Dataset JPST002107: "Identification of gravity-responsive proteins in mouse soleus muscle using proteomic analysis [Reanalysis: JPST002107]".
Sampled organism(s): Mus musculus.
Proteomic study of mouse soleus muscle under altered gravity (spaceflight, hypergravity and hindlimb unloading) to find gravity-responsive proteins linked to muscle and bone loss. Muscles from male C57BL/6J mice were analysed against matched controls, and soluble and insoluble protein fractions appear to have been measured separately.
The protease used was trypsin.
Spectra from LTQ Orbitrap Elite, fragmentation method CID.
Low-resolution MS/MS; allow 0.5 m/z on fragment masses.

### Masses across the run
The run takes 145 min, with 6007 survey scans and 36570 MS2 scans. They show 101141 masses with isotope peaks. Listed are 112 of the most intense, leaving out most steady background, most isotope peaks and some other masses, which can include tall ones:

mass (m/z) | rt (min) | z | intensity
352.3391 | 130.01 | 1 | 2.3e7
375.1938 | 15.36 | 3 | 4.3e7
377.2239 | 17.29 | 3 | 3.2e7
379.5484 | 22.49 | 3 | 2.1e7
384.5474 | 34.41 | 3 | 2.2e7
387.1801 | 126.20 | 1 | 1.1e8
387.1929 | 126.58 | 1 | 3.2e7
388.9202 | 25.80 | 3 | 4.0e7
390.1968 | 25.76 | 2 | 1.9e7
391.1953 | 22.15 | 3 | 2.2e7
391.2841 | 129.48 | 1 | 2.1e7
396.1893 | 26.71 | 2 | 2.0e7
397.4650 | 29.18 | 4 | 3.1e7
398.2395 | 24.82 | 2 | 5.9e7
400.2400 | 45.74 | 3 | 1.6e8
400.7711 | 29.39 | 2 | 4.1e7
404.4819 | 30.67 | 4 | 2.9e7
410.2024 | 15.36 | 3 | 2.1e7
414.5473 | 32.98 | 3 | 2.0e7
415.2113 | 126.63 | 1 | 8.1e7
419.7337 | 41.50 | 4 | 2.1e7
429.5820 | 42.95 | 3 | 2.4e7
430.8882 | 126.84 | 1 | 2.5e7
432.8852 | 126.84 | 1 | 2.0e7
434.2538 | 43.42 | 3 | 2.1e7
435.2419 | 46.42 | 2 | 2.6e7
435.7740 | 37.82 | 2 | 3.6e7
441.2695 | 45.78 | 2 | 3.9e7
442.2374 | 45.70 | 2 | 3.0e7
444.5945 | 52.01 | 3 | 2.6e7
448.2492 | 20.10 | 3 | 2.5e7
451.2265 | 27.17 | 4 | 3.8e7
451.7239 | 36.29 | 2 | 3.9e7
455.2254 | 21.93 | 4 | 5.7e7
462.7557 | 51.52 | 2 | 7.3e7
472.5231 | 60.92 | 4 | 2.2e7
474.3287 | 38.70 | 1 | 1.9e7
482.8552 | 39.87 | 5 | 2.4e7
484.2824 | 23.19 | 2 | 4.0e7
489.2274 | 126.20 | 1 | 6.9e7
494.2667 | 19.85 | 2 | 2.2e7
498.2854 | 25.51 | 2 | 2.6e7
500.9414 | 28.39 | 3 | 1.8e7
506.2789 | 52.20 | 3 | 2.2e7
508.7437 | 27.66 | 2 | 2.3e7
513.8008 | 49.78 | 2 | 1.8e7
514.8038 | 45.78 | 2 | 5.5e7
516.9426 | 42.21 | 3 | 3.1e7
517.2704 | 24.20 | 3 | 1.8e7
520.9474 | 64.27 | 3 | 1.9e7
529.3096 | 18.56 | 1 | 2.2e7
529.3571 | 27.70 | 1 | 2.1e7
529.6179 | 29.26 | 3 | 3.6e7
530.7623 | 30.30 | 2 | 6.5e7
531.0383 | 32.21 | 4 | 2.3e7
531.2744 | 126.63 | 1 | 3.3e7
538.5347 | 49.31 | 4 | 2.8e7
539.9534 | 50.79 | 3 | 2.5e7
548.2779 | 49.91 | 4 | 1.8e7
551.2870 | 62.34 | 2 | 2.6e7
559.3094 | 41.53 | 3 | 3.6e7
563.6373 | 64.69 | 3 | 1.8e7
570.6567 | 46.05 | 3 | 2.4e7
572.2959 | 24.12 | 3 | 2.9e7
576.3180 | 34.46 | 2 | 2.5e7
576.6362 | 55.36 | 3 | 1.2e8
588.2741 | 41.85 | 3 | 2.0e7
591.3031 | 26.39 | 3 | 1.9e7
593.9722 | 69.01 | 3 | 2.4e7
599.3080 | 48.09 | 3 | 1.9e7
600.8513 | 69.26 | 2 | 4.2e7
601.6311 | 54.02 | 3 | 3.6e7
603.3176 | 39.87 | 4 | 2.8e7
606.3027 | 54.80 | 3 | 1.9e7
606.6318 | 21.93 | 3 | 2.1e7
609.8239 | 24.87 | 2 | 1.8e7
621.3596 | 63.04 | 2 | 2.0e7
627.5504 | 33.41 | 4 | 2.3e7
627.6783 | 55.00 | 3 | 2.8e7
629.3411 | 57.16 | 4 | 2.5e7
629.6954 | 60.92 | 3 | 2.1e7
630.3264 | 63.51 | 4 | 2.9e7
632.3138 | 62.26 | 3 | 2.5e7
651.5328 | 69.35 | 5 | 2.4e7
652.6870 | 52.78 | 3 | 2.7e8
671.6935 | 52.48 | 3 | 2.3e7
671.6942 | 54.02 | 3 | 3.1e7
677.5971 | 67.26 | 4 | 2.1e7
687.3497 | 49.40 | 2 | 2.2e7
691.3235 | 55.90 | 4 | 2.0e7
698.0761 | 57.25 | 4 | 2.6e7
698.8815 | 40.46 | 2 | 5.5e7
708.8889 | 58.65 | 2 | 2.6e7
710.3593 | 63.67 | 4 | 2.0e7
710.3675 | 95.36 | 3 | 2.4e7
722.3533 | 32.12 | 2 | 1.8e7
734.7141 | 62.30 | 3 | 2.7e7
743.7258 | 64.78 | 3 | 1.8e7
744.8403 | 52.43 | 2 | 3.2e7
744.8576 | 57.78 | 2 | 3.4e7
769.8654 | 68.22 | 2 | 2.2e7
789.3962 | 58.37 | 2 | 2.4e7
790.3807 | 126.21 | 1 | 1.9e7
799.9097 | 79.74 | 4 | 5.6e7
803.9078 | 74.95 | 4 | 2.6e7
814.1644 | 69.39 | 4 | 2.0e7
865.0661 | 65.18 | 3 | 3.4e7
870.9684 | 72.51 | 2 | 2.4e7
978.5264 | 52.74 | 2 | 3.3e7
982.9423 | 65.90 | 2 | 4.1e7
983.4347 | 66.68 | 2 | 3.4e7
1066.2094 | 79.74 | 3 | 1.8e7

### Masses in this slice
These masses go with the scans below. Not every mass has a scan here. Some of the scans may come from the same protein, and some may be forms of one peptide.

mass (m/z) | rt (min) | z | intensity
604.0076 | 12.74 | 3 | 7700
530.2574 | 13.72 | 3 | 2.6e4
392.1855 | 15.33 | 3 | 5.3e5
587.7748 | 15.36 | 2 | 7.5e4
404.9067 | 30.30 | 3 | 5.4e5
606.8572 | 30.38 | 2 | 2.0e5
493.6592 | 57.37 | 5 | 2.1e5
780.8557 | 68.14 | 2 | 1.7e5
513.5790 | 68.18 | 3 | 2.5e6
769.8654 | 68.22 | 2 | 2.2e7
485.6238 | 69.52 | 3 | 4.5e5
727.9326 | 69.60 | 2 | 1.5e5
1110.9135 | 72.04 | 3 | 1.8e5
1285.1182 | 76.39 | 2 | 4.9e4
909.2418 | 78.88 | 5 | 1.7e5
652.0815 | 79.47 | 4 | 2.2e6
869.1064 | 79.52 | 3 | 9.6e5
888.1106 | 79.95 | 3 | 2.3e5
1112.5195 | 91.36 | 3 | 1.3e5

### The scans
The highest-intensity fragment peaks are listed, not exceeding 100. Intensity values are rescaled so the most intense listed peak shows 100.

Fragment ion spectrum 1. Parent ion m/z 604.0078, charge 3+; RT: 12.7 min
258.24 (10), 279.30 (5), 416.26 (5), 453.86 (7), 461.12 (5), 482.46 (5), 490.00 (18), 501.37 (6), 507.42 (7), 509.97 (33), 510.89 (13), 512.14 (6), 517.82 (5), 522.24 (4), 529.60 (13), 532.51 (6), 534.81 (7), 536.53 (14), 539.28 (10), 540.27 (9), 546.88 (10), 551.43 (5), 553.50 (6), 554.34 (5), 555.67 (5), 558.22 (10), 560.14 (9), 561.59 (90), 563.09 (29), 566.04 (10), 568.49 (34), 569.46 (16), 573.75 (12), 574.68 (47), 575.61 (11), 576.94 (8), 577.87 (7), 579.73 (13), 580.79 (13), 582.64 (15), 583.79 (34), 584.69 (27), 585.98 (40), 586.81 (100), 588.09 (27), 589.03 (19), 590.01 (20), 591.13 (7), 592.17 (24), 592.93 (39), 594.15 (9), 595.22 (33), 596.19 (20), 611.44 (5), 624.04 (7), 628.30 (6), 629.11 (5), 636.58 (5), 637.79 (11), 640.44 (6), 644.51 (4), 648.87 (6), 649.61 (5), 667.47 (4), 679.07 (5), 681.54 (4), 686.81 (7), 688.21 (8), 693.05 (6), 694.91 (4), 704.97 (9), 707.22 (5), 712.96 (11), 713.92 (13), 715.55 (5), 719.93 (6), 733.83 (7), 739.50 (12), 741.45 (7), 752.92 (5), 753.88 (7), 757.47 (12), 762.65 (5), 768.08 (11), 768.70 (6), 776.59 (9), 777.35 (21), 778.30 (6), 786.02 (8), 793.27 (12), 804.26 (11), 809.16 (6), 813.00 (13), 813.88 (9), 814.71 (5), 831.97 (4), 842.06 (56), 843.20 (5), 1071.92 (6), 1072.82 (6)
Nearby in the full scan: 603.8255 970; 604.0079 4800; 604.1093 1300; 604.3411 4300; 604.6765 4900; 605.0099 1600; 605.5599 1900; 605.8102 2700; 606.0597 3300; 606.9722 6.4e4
Peptide: KPAEKK(cam)PTTEEKKPAA
Match confidence: very low, 15%
Could also be: KPAEK(cam)KPTTEEKKPAA, very low, 10%; K(cam)PAEKKPTTEEKKPAA, very low, 5%; (cam)-KPAEKKPTTEEKKPAA, very low, 5%
The site of the modification is ambiguous.
Source protein: Large ribosomal subunit protein uL4 (Rpl4, Q9D8E6), if the peptide is right
Peak annotations (top candidate): [(258.24, "y3"), (536.53, "y10 2+"), (693.05, "y12 2+"), (757.47, "y13 2+"), (793.27, "y14 2+"), (561.59, "y15 3+"), (739.50, "b6"), (648.87, "b11 2+"), (712.96, "b12 2+"), (777.35, "b13 2+"), (574.68, "b15 3+"), (768.08, "b13-H2O 2+")]

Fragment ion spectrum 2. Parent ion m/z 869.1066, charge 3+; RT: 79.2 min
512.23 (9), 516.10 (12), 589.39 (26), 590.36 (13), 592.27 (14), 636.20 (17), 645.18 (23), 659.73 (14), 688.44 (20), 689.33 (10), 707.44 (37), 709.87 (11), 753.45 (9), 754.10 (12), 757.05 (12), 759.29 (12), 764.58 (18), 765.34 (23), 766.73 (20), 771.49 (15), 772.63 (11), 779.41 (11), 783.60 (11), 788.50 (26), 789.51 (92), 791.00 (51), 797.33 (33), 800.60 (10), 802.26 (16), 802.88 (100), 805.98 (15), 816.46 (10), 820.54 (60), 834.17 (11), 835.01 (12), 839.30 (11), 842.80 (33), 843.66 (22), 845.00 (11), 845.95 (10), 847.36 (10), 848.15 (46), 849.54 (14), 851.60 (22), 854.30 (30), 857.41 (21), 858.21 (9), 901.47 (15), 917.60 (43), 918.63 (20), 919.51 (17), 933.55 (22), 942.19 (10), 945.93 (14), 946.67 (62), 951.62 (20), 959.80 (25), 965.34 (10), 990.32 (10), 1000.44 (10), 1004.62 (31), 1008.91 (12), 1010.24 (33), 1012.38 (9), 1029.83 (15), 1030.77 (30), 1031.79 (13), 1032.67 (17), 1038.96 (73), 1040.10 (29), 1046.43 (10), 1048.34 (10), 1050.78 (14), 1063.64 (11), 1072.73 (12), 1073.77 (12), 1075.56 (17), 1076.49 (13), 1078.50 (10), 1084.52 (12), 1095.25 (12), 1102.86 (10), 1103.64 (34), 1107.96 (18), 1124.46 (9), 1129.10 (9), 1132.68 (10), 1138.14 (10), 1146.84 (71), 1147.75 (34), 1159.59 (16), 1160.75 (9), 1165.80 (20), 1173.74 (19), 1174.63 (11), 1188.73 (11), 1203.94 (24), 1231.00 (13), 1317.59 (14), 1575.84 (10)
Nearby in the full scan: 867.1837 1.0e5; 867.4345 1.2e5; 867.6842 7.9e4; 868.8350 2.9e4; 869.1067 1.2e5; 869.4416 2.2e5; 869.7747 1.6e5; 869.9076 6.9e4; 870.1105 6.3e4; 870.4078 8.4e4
Peptide: AELSEGKC(cam)AELEEELKTVTNNLK
Match confidence: very high, 99%
Source protein: Tropomyosin alpha-1 chain (Tpm1, P58771)
Peak annotations: [(589.39, "y5"), (688.44, "y6"), (789.51, "y7"), (917.60, "y8"), (1030.77, "y9"), (1159.59, "y10"), (645.18, "y11 2+"), (1010.24, "y17 2+"), (1038.96, "y18 2+"), (1146.84, "y20 2+"), (802.88, "y21 3+"), (1075.56, "b10"), (1317.59, "b12"), (1575.84, "b14"), (788.50, "b14 2+"), (845.00, "b15 2+"), (959.80, "b17 2+"), (1173.74, "b21 2+"), (820.54, "b22 3+"), (771.49, "y7-H2O"), (590.36, "y5 M+1"), (689.33, "y6 M+1"), (918.63, "y8 M+1"), (1031.79, "y9 M+1"), (1076.49, "b10 M+1"), (1160.75, "y10 M+1")]

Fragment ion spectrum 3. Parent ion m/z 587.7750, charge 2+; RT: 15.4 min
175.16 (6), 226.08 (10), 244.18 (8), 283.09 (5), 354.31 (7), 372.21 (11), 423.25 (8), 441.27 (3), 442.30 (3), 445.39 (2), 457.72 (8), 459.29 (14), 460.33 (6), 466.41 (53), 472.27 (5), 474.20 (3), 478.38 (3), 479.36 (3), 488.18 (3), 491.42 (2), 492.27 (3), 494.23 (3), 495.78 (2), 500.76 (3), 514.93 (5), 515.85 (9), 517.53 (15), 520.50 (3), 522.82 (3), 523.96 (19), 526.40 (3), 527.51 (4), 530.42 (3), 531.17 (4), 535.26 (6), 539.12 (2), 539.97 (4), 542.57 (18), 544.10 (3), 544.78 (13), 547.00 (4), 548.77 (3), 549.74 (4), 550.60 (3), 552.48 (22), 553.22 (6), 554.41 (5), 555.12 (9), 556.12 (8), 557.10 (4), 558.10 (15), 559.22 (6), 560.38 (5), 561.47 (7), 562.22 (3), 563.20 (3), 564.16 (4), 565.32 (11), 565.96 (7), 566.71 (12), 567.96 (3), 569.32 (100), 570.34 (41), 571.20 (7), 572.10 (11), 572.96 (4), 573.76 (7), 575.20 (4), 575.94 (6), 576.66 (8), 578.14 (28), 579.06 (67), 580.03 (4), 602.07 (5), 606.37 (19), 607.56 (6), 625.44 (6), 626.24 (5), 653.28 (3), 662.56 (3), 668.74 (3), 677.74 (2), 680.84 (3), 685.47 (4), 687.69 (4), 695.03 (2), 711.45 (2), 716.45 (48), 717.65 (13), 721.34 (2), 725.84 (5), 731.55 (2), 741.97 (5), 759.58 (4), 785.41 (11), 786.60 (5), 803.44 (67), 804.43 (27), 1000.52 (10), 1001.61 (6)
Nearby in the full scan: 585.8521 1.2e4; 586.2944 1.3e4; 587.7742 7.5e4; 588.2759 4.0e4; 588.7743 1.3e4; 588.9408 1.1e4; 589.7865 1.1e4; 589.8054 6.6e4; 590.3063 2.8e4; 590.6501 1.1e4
Peptide: AGDKSFPC(cam)HR
Match confidence: very high, 99%
Source protein: Kelch-like protein 41 (Klhl41, A2AUC9)
Peak annotations: [(175.16, "y1"), (472.27, "y3"), (569.32, "y4"), (716.45, "y5"), (803.44, "y6"), (466.41, "y7 2+"), (523.96, "y8 2+"), (552.48, "y9 2+"), (244.18, "b3"), (372.21, "b4"), (459.29, "b5"), (606.37, "b6"), (1000.52, "b9"), (785.41, "y6-H2O"), (226.08, "b3-H2O"), (354.31, "b4-H2O"), (441.27, "b5-H2O"), (442.30, "b5-NH3"), (685.47, "b7-H2O"), (579.06, "precursor-H2O 2+"), (460.33, "b5 M+1"), (570.34, "y4 M+1"), (607.56, "b6 M+1"), (786.60, "y6-H2O M+1"), (804.43, "y6 M+1"), (1001.61, "b9 M+1")]

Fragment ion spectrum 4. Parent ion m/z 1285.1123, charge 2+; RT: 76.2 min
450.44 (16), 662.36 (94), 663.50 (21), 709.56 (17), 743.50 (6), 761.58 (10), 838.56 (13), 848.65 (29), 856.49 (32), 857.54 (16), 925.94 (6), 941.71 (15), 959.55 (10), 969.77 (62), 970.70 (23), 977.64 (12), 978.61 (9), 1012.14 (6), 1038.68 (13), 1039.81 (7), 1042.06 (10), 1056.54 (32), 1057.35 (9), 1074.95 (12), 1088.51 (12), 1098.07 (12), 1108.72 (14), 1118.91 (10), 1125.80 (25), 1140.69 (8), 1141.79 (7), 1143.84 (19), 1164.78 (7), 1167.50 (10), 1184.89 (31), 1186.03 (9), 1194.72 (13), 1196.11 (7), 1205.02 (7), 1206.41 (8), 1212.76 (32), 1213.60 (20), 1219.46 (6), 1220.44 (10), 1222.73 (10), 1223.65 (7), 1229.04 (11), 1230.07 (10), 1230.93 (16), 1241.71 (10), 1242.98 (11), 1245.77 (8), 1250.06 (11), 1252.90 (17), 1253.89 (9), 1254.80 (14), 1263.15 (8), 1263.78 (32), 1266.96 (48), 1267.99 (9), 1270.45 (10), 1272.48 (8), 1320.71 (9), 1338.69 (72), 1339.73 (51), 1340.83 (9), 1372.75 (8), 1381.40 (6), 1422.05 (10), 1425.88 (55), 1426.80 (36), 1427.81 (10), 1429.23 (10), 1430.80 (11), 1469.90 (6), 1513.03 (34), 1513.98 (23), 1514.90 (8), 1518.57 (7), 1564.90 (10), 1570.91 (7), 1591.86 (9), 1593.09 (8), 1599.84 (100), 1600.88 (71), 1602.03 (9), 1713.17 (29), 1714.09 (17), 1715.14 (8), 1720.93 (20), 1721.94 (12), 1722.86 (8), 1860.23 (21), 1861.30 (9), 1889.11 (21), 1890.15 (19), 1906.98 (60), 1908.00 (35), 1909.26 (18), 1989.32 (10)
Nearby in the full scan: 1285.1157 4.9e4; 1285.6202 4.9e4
Peptide: LSHIEEFISSSPTYESVPDFQR via the M+1 peak
Match confidence: high, 90%
Source protein: AMP deaminase 1 (Ampd1, Q3V1D3)
Peak annotations: [(450.44, "y3"), (662.36, "y5"), (761.58, "y6"), (848.65, "y7"), (977.64, "y8"), (1140.69, "y9"), (1241.71, "y10"), (1338.69, "y11"), (1425.88, "y12"), (1513.03, "y13"), (1599.84, "y14"), (1713.17, "y15"), (1860.23, "y16"), (1989.32, "y17"), (1184.89, "y20 2+"), (709.56, "b6"), (856.49, "b7"), (969.77, "b8"), (1056.54, "b9"), (1143.84, "b10"), (1230.93, "b11"), (1591.86, "b14"), (1720.93, "b15"), (1906.98, "b17"), (743.50, "y6-H2O"), (959.55, "y8-H2O"), (1320.71, "y11-H2O"), (1219.46, "y21-H2O 2+"), (838.56, "b7-H2O"), (1038.68, "b9-H2O"), (1125.80, "b10-H2O"), (1212.76, "b11-H2O"), (1889.11, "b17-H2O"), (941.71, "a8"), (663.50, "y5 M+1"), (857.54, "b7 M+1"), (970.70, "b8 M+1"), (978.61, "y8 M+1"), (1039.81, "b9-H2O M+1"), (1057.35, "b9 M+1"), (1213.60, "b11-H2O M+1"), (1339.73, "y11 M+1"), (1426.80, "y12 M+1"), (1513.98, "y13 M+1"), (1600.88, "y14 M+1"), (1714.09, "y15 M+1"), (1721.94, "b15 M+1"), (1861.30, "y16 M+1"), (1890.15, "b17-H2O M+1"), (1908.00, "b17 M+1")]

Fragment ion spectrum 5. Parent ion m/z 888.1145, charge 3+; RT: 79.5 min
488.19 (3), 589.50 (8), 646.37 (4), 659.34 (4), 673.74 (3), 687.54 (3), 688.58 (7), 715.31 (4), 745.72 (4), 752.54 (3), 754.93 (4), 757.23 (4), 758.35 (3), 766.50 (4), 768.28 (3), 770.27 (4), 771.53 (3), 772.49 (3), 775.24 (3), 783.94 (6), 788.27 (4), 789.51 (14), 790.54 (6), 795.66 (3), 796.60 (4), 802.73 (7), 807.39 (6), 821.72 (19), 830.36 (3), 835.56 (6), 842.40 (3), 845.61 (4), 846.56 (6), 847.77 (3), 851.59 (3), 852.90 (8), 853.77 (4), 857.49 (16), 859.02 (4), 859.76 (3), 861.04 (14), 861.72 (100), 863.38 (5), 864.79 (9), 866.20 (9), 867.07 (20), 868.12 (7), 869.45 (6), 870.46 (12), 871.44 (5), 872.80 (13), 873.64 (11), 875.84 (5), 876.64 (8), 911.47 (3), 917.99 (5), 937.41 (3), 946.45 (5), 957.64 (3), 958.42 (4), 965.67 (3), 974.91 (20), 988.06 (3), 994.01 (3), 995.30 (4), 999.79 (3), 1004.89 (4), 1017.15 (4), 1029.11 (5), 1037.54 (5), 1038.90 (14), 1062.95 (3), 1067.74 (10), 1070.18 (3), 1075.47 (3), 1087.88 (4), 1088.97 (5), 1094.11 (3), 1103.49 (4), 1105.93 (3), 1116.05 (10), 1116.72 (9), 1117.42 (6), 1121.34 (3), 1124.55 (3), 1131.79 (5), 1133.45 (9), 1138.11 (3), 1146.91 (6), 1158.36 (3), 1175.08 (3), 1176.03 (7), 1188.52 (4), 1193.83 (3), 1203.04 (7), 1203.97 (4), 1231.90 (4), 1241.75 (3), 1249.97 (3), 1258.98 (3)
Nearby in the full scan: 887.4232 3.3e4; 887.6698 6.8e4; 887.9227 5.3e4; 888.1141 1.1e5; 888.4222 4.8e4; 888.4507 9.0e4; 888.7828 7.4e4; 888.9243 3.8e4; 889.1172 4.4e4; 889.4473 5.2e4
Peptide: unassigned

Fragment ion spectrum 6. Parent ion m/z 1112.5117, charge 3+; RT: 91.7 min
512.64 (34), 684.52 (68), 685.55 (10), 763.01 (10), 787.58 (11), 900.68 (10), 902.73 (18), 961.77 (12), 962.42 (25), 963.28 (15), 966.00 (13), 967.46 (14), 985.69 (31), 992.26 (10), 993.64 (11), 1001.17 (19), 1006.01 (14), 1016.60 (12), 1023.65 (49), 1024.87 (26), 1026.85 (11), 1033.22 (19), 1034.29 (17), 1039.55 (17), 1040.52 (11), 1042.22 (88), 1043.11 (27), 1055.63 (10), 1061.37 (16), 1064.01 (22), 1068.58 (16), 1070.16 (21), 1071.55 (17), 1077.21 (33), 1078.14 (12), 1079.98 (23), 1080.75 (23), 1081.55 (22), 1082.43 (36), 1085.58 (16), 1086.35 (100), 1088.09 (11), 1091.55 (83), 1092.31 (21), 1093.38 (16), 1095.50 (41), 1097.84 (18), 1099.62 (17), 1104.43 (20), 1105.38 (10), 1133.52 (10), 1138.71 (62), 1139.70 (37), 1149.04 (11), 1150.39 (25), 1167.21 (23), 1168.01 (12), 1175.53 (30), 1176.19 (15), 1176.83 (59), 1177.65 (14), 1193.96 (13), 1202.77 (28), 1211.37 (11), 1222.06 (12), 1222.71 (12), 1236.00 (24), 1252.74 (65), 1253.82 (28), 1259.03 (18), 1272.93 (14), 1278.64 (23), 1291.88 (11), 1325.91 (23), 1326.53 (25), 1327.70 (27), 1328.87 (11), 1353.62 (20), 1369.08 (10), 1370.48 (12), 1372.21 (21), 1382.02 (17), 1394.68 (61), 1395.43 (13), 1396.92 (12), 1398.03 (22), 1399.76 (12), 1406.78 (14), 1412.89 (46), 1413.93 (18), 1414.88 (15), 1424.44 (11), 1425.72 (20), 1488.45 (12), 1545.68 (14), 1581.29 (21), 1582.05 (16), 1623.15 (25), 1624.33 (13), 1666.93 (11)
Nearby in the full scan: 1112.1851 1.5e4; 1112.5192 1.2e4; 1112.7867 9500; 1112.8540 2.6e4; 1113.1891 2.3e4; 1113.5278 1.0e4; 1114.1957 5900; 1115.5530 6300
Peptide: ALGALVDNC(cam)APGLC(cam)PDWEAWDPN(deam)QPVQNAR
Match confidence: low, 40%
Could also be: ALGALVDNC(cam)APGLC(cam)PDWEAWDPNQ(deam)PVQNAR, very low, 20%
The site of the modification is ambiguous.
Source protein: Filamin-C (Flnc, Q8VHX6), if the peptide is right
Peak annotations (top candidate): [(684.52, "y6"), (1325.91, "y11"), (1396.92, "y12"), (1176.19, "y20 2+"), (1291.88, "y22 2+"), (985.69, "b10"), (1082.43, "b11"), (1252.74, "b13"), (1412.89, "b14"), (1006.01, "b19 2+"), (1581.29, "b29 2+"), (685.55, "y6 M+1"), (1253.82, "b13 M+1"), (1413.93, "b14 M+1")]

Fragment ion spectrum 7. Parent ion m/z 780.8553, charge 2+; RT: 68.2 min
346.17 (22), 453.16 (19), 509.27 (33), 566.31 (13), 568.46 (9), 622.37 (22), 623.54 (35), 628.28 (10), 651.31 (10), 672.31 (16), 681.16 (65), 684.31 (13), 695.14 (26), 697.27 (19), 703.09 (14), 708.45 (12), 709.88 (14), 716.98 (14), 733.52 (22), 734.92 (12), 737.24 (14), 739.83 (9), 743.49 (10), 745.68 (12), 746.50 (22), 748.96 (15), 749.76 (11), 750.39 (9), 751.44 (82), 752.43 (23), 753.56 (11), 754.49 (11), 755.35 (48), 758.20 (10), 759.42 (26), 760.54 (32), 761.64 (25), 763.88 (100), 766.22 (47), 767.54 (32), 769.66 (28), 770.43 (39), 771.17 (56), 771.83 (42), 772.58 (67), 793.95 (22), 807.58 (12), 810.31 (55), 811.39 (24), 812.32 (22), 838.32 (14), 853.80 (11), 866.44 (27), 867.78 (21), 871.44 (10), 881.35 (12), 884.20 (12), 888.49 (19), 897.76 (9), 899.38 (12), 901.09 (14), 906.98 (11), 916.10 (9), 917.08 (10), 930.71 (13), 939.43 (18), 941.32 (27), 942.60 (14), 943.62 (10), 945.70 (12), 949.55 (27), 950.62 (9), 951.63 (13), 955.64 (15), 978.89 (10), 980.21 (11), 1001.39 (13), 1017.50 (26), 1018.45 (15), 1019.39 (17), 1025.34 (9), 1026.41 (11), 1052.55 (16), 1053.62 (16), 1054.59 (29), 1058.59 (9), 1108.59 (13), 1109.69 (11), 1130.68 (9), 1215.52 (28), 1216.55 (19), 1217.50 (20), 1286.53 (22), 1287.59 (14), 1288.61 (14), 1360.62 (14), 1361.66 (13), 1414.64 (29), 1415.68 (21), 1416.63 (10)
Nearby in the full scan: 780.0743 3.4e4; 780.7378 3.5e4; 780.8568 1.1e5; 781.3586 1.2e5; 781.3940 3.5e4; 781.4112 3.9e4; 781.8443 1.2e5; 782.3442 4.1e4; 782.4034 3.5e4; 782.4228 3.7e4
Peptide: SIDDLEDELYAQK and a sodium ion in place of a proton (+21.982 Da), position not fixed by the fragments
Match confidence: high, 90%
Source protein: Tropomyosin alpha-1 chain (Tpm1, P58771)
Peak annotations: [(346.17, "y3"), (509.27, "y4"), (622.37, "y5"), (751.44, "y6"), (866.44, "y7"), (1108.59, "y9"), (623.54, "y10 2+"), (1360.62, "y11"), (681.16, "y11 2+"), (453.16, "b4"), (566.31, "b5"), (810.31, "b7"), (939.43, "b8"), (1052.55, "b9"), (1215.52, "b10"), (1286.53, "b11"), (1414.64, "b12"), (771.83, "precursor-H2O 2+"), (752.43, "y6 M+1"), (811.39, "b7 M+1"), (1109.69, "y9 M+1"), (1216.55, "b10 M+1"), (1287.59, "b11 M+1"), (1361.66, "y11 M+1"), (1415.68, "b12 M+1")]

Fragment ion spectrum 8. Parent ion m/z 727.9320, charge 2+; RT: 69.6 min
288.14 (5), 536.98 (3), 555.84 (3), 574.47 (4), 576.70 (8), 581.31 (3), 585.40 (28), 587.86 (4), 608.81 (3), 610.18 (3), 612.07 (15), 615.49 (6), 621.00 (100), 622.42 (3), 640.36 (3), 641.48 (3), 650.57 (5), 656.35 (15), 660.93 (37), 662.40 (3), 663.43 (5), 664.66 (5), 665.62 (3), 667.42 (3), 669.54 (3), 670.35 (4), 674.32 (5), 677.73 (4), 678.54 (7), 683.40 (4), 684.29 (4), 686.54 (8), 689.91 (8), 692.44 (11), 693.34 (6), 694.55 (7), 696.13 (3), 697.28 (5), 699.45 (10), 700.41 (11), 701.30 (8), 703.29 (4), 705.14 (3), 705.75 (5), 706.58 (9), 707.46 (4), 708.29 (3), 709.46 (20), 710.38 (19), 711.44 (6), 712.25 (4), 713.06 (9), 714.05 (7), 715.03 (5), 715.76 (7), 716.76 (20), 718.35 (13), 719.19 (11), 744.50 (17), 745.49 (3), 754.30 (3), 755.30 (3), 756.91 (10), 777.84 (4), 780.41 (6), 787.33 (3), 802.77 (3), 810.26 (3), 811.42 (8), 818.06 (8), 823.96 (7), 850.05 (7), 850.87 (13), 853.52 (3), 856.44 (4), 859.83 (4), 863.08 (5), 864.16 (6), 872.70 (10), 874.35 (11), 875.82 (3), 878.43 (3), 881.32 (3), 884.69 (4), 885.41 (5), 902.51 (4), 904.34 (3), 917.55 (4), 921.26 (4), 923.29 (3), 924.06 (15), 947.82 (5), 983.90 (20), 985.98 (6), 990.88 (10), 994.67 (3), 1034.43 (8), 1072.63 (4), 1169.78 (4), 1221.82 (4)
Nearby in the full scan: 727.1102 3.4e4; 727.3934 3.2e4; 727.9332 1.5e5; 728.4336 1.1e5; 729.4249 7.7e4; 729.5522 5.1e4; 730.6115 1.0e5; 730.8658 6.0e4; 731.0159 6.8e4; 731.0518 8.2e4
Peptide: VDAPSLKGLINLSK
Match confidence: very high, 99%
Source protein: Decorin (Dcn, P28654)
Peak annotations: [(574.47, "y5"), (744.50, "y7"), (872.70, "y8"), (1072.63, "y10"), (1169.78, "y11"), (585.40, "y11 2+"), (621.00, "y12 2+"), (994.67, "b10"), (1221.82, "b12"), (745.49, "y7 M+1")]

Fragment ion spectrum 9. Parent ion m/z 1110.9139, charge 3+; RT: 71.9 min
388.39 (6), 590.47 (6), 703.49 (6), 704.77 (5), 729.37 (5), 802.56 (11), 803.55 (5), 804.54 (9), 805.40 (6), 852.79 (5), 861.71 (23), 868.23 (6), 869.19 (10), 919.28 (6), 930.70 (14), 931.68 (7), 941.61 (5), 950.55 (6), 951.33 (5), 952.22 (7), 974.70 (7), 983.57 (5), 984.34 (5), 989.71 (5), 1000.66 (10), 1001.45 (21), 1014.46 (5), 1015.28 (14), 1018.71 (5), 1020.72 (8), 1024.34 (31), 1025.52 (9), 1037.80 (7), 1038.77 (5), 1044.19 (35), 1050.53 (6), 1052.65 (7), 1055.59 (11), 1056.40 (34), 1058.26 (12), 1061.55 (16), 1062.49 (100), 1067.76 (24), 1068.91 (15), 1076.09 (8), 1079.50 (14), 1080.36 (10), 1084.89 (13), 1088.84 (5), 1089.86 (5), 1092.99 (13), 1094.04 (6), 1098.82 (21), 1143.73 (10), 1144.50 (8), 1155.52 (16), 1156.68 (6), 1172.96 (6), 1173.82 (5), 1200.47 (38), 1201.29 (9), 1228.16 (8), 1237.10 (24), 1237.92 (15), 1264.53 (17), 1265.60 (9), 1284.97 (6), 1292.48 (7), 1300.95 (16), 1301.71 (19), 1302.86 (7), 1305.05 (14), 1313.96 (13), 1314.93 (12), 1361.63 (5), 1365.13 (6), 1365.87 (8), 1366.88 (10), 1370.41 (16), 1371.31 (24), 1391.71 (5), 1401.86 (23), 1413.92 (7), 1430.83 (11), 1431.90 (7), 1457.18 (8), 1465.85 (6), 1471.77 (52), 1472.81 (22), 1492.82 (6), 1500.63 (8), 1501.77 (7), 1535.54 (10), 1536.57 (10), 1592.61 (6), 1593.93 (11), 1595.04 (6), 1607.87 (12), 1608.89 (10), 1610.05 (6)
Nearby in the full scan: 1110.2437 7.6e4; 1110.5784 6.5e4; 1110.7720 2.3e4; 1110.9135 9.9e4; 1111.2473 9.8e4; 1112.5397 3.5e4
Peptide: FQIPSVFTVC(cam)VSY(ph)LQKRLAPGNC(cam)LAILR
Match confidence: low, 50%
Could also be: FQIPSVFTVC(cam)VS(ph)YLQKRLAPGNC(cam)LAILR, very low, 10%
The site of the modification is ambiguous.
Source protein: Kelch-like protein 41 (Klhl41, A2AUC9), if the peptide is right
Peak annotations (top candidate): [(983.57, "y16 2+"), (804.54, "y20 3+"), (1471.77, "y25 2+"), (1592.61, "y27 2+"), (1365.87, "b12"), (861.71, "b14 2+"), (989.71, "b16 2+"), (1237.10, "b21 2+"), (1465.85, "b25 2+"), (1015.28, "b26 3+"), (1001.45, "b9-H2O"), (1067.76, "b17 2+ or y18-H2O 2+")]

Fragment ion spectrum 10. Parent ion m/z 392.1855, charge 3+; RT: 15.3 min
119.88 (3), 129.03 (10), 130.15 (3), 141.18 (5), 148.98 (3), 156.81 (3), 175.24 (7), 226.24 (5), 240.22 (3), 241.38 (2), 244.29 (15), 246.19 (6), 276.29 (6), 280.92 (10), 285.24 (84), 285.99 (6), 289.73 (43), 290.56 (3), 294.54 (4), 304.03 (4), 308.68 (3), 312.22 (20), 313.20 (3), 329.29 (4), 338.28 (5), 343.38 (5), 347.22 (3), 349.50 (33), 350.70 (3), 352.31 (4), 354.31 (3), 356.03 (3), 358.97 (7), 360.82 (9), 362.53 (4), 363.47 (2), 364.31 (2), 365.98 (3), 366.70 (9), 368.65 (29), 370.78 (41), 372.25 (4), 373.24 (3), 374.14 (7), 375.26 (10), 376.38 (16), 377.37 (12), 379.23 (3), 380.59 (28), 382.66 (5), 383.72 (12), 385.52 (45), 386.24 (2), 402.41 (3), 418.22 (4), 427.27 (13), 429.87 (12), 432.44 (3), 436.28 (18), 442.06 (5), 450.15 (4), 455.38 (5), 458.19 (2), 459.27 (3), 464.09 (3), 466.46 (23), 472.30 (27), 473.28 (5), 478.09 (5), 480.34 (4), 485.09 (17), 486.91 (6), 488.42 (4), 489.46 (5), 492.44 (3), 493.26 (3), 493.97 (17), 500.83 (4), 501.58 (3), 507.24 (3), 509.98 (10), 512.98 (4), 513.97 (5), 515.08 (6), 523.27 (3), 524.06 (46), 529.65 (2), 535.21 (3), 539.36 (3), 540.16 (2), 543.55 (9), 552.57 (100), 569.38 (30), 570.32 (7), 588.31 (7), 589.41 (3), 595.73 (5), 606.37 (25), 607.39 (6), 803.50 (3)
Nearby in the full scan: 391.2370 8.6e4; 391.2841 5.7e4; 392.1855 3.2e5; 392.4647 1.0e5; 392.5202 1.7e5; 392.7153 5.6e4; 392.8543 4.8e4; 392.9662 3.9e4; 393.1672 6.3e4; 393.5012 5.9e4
The same neutral mass as scan 3, in a different charge state and at about the same time. Recurring here: that scan's b6, y1, y3, y4, y6, y7 2+, y8 2+ and y9 2+.
Peptide: AGDKSFPC(cam)HR
Match confidence: very high, 99%
Source protein: Kelch-like protein 41 (Klhl41, A2AUC9)
Peak annotations: [(175.24, "y1"), (312.22, "y2"), (472.30, "y3"), (569.38, "y4"), (285.24, "y4 2+"), (803.50, "y6"), (466.46, "y7 2+"), (524.06, "y8 2+"), (349.50, "y8 3+"), (552.57, "y9 2+"), (368.65, "y9 3+"), (129.03, "b2"), (244.29, "b3"), (372.25, "b4"), (459.27, "b5"), (606.37, "b6"), (543.55, "y9-H2O 2+"), (473.28, "y3 M+1"), (570.32, "y4 M+1"), (607.39, "b6 M+1")]

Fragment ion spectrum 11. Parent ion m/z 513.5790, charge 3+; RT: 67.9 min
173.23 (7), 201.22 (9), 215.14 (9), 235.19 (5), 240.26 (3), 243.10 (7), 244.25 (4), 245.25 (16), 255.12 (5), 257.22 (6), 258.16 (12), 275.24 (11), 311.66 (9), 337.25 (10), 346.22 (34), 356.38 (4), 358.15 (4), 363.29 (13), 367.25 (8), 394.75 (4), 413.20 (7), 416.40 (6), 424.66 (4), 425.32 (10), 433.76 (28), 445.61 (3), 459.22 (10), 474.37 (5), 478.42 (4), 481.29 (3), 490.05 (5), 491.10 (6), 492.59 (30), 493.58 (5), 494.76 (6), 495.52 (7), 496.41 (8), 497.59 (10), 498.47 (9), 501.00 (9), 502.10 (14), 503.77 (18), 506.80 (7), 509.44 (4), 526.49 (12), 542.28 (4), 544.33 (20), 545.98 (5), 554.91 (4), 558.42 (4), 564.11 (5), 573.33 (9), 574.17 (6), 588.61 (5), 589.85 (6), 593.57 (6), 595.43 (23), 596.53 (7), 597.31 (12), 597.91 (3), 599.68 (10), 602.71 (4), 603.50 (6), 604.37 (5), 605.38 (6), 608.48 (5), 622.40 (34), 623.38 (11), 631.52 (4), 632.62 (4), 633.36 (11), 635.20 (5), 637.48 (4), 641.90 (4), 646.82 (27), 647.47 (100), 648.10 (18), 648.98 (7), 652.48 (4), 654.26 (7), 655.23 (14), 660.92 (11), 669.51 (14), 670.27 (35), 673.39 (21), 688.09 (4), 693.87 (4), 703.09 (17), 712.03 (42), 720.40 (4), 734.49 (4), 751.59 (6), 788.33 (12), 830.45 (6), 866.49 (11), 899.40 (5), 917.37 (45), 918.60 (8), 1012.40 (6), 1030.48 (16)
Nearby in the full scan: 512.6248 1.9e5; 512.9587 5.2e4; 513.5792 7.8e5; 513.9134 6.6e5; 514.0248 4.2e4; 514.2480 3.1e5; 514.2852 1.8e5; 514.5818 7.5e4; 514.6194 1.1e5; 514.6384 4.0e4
Compared with scan 7, the neutral mass is about 21.98 Da lighter. The peaks in common include that scan's y3, y4, y5 and y7. Shifted by that mass, divided by the ion's charge: that scan's b5 to 544.33, b7 to 788.33, b8 to 917.37, b9 to 1030.48, y11 2+ to 670.27.
Peptide: SIDDLEDELYAQK
Match confidence: very high, 99%
Source protein: Tropomyosin alpha-1 chain (Tpm1, P58771)
Peak annotations: [(275.24, "y2"), (346.22, "y3"), (509.44, "y4"), (622.40, "y5"), (311.66, "y5 2+"), (866.49, "y7"), (433.76, "y7 2+"), (554.91, "y9 2+"), (670.27, "y11 2+"), (201.22, "b2"), (544.33, "b5"), (673.39, "b6"), (337.25, "b6 2+"), (788.33, "b7"), (917.37, "b8"), (459.22, "b8 2+"), (1030.48, "b9"), (597.31, "b10 2+"), (257.22, "y2-H2O"), (258.16, "y2-NH3"), (605.38, "y5-NH3"), (367.25, "y6-H2O 2+"), (660.92, "y11-H2O 2+"), (413.20, "b4-H2O"), (899.40, "b8-H2O"), (173.23, "a2"), (623.38, "y5 M+1")]

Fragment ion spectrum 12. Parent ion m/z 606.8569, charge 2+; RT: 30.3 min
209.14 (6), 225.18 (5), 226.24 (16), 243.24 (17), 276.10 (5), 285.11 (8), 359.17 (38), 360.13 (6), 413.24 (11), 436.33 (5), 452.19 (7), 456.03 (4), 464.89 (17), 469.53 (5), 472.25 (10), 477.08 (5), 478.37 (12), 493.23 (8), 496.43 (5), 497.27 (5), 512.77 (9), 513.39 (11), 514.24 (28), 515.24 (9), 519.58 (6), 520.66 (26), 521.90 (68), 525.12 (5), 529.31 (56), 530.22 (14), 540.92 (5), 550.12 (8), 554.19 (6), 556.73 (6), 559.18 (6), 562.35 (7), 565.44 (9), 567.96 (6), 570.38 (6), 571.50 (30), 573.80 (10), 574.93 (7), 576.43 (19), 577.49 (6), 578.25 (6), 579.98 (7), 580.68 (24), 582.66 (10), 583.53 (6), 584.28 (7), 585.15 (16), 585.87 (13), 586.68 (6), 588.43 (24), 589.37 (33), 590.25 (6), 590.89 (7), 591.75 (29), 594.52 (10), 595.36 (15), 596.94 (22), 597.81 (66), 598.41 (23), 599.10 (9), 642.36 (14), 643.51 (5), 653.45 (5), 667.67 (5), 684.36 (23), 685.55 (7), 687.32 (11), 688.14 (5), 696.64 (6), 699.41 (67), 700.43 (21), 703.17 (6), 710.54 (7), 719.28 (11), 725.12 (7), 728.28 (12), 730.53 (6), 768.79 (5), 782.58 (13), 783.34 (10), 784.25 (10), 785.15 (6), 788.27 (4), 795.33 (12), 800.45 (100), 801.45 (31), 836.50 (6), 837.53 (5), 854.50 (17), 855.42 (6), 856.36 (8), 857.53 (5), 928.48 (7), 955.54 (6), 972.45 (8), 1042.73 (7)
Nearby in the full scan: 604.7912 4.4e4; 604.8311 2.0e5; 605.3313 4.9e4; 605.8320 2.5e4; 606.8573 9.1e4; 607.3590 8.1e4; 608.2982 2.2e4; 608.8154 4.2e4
Peptide: AVNKTGIGLPSR
Match confidence: very high, 99%
Source protein: Myomesin-1 (Myom1, Q62234)
Peak annotations: [(359.17, "y3"), (472.25, "y4"), (529.31, "y5"), (642.36, "y6"), (699.41, "y7"), (800.45, "y8"), (928.48, "y9"), (464.89, "y9 2+"), (521.90, "y10 2+"), (285.11, "b3"), (413.24, "b4"), (514.24, "b5"), (684.36, "b7"), (854.50, "b9"), (497.27, "b5-NH3"), (554.19, "b6-NH3"), (836.50, "b9-H2O"), (597.81, "precursor-H2O 2+"), (360.13, "y3 M+1"), (515.24, "b5 M+1"), (530.22, "y5 M+1"), (643.51, "y6 M+1"), (685.55, "b7 M+1"), (700.43, "y7 M+1"), (801.45, "y8 M+1"), (855.42, "b9 M+1")]

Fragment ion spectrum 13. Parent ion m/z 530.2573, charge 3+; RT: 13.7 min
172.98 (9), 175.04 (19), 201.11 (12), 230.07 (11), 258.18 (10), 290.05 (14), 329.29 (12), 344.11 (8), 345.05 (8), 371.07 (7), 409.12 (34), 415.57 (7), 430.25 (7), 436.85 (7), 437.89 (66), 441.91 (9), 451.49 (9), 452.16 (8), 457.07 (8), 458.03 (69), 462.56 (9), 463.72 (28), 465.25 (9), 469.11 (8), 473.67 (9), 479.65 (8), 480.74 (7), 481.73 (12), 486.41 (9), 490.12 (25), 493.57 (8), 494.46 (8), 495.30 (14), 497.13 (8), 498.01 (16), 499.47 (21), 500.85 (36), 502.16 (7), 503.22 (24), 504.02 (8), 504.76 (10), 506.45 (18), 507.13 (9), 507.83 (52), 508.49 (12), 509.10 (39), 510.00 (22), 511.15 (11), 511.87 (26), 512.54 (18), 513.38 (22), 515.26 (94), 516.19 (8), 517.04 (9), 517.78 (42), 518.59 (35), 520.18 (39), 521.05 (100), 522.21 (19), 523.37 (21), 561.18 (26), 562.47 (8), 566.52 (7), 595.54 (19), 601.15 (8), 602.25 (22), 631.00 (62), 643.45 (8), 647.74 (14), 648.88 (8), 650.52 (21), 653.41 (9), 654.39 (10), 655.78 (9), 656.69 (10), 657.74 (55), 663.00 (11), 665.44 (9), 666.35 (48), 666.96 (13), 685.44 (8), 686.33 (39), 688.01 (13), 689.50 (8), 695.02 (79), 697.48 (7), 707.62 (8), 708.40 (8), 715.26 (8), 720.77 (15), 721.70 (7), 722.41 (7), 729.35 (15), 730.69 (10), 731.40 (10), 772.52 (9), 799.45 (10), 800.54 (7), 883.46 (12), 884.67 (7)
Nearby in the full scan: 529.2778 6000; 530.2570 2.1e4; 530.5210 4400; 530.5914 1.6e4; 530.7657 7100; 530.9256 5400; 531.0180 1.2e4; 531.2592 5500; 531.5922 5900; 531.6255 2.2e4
Peptide: AEQAEADKKQAEDR
Match confidence: moderate, 70%
Could also be: AEQAEADK(cam)KAAEDR, very low, 10%
Source protein: Tropomyosin beta chain (Tpm2, P58774), if the peptide is right
Peak annotations (top candidate): [(175.04, "y1"), (290.05, "y2"), (490.12, "y4"), (437.89, "y7 2+"), (495.30, "y8 2+"), (595.54, "y10 2+"), (631.00, "y11 2+"), (695.02, "y12 2+"), (201.11, "b2"), (329.29, "b3"), (715.26, "b7"), (650.52, "b12 2+"), (486.41, "b9 2+ or y8-H2O 2+")]

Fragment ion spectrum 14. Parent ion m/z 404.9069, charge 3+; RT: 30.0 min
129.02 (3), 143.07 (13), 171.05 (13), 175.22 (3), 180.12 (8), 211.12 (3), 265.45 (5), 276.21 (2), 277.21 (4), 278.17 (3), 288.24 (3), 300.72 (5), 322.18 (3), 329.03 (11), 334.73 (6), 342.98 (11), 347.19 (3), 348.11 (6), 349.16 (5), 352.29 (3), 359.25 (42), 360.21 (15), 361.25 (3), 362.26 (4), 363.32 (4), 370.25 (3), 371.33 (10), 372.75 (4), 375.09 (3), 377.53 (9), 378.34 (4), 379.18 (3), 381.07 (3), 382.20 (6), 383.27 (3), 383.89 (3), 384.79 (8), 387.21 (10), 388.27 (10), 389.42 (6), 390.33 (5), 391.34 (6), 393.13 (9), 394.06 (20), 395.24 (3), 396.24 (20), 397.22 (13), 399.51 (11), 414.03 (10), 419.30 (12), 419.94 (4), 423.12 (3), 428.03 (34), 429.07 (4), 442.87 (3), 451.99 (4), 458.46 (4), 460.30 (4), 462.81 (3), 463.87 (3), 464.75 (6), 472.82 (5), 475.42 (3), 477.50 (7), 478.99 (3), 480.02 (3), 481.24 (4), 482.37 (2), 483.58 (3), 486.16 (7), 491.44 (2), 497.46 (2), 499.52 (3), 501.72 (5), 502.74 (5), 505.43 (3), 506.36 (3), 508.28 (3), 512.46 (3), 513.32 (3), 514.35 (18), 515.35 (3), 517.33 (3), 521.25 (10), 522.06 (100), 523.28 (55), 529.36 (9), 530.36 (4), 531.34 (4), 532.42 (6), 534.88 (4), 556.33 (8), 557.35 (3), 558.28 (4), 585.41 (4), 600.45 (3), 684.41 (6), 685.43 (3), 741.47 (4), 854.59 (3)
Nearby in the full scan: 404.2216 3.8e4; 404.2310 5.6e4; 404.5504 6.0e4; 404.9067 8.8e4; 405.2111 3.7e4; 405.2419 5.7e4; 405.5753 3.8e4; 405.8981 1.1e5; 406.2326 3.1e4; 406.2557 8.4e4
The same neutral mass as scan 12, at another charge and at about the same time. Shared peaks include scan 12's b5, b7, b9, y3, y5 and y10 2+.
Peptide: AVNKTGIGLPSR
Match confidence: very high, 99%
Source protein: Myomesin-1 (Myom1, Q62234)
Peak annotations: [(175.22, "y1"), (359.25, "y3"), (180.12, "y3 2+"), (529.36, "y5"), (522.06, "y10 2+"), (171.05, "b2"), (514.35, "b5"), (684.41, "b7"), (342.98, "b7 2+"), (741.47, "b8"), (371.33, "b8 2+"), (854.59, "b9"), (428.03, "b9 2+"), (396.24, "b4-NH3"), (143.07, "a2 or b3 2+"), (515.35, "b5 M+1"), (685.43, "b7 M+1")]

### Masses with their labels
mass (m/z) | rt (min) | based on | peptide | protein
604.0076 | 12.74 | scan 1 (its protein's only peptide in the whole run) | KPAEKK(cam)PTTEEKKPAA (only a guess) | Rpl4, if the peptide is right (rests on one peptide)
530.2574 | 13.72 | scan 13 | AEQAEADKKQAEDR (uncertain) | Tpm2, if the peptide is right
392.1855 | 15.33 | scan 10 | AGDKSFPC(cam)HR | Klhl41
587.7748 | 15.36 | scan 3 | AGDKSFPC(cam)HR | Klhl41
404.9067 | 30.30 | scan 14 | AVNKTGIGLPSR | Myom1
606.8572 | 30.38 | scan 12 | AVNKTGIGLPSR | Myom1
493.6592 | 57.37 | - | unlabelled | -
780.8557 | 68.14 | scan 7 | SIDDLEDELYAQK with a sodium ion in place of a proton (+21.982 Da) (unlocalised) | Tpm1
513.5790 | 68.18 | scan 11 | SIDDLEDELYAQK | Tpm1
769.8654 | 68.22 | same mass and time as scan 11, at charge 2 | SIDDLEDELYAQK | Tpm1
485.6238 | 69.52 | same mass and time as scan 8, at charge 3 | VDAPSLKGLINLSK | Dcn
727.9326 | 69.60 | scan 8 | VDAPSLKGLINLSK | Dcn
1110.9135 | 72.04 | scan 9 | FQIPSVFTVC(cam)VSY(ph)LQKRLAPGNC(cam)LAILR (uncertain) | Klhl41, if the peptide is right
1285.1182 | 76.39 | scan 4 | LSHIEEFISSSPTYESVPDFQR via the M+1 peak | Ampd1
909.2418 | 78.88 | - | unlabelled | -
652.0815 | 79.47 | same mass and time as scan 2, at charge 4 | AELSEGKC(cam)AELEEELKTVTNNLK | Tpm1
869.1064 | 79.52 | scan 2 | AELSEGKC(cam)AELEEELKTVTNNLK | Tpm1
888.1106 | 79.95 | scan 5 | unlabelled | -
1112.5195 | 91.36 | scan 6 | ALGALVDNC(cam)APGLC(cam)PDWEAWDPN(deam)QPVQNAR (only a guess) | Flnc, if the peptide is right

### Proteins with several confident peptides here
- Scans 2, 7 and 11: 2 peptides of Tropomyosin alpha-1 chain (Tpm1, P58771). These scans cover residues 183-205 and 252-264 of its 284 residues.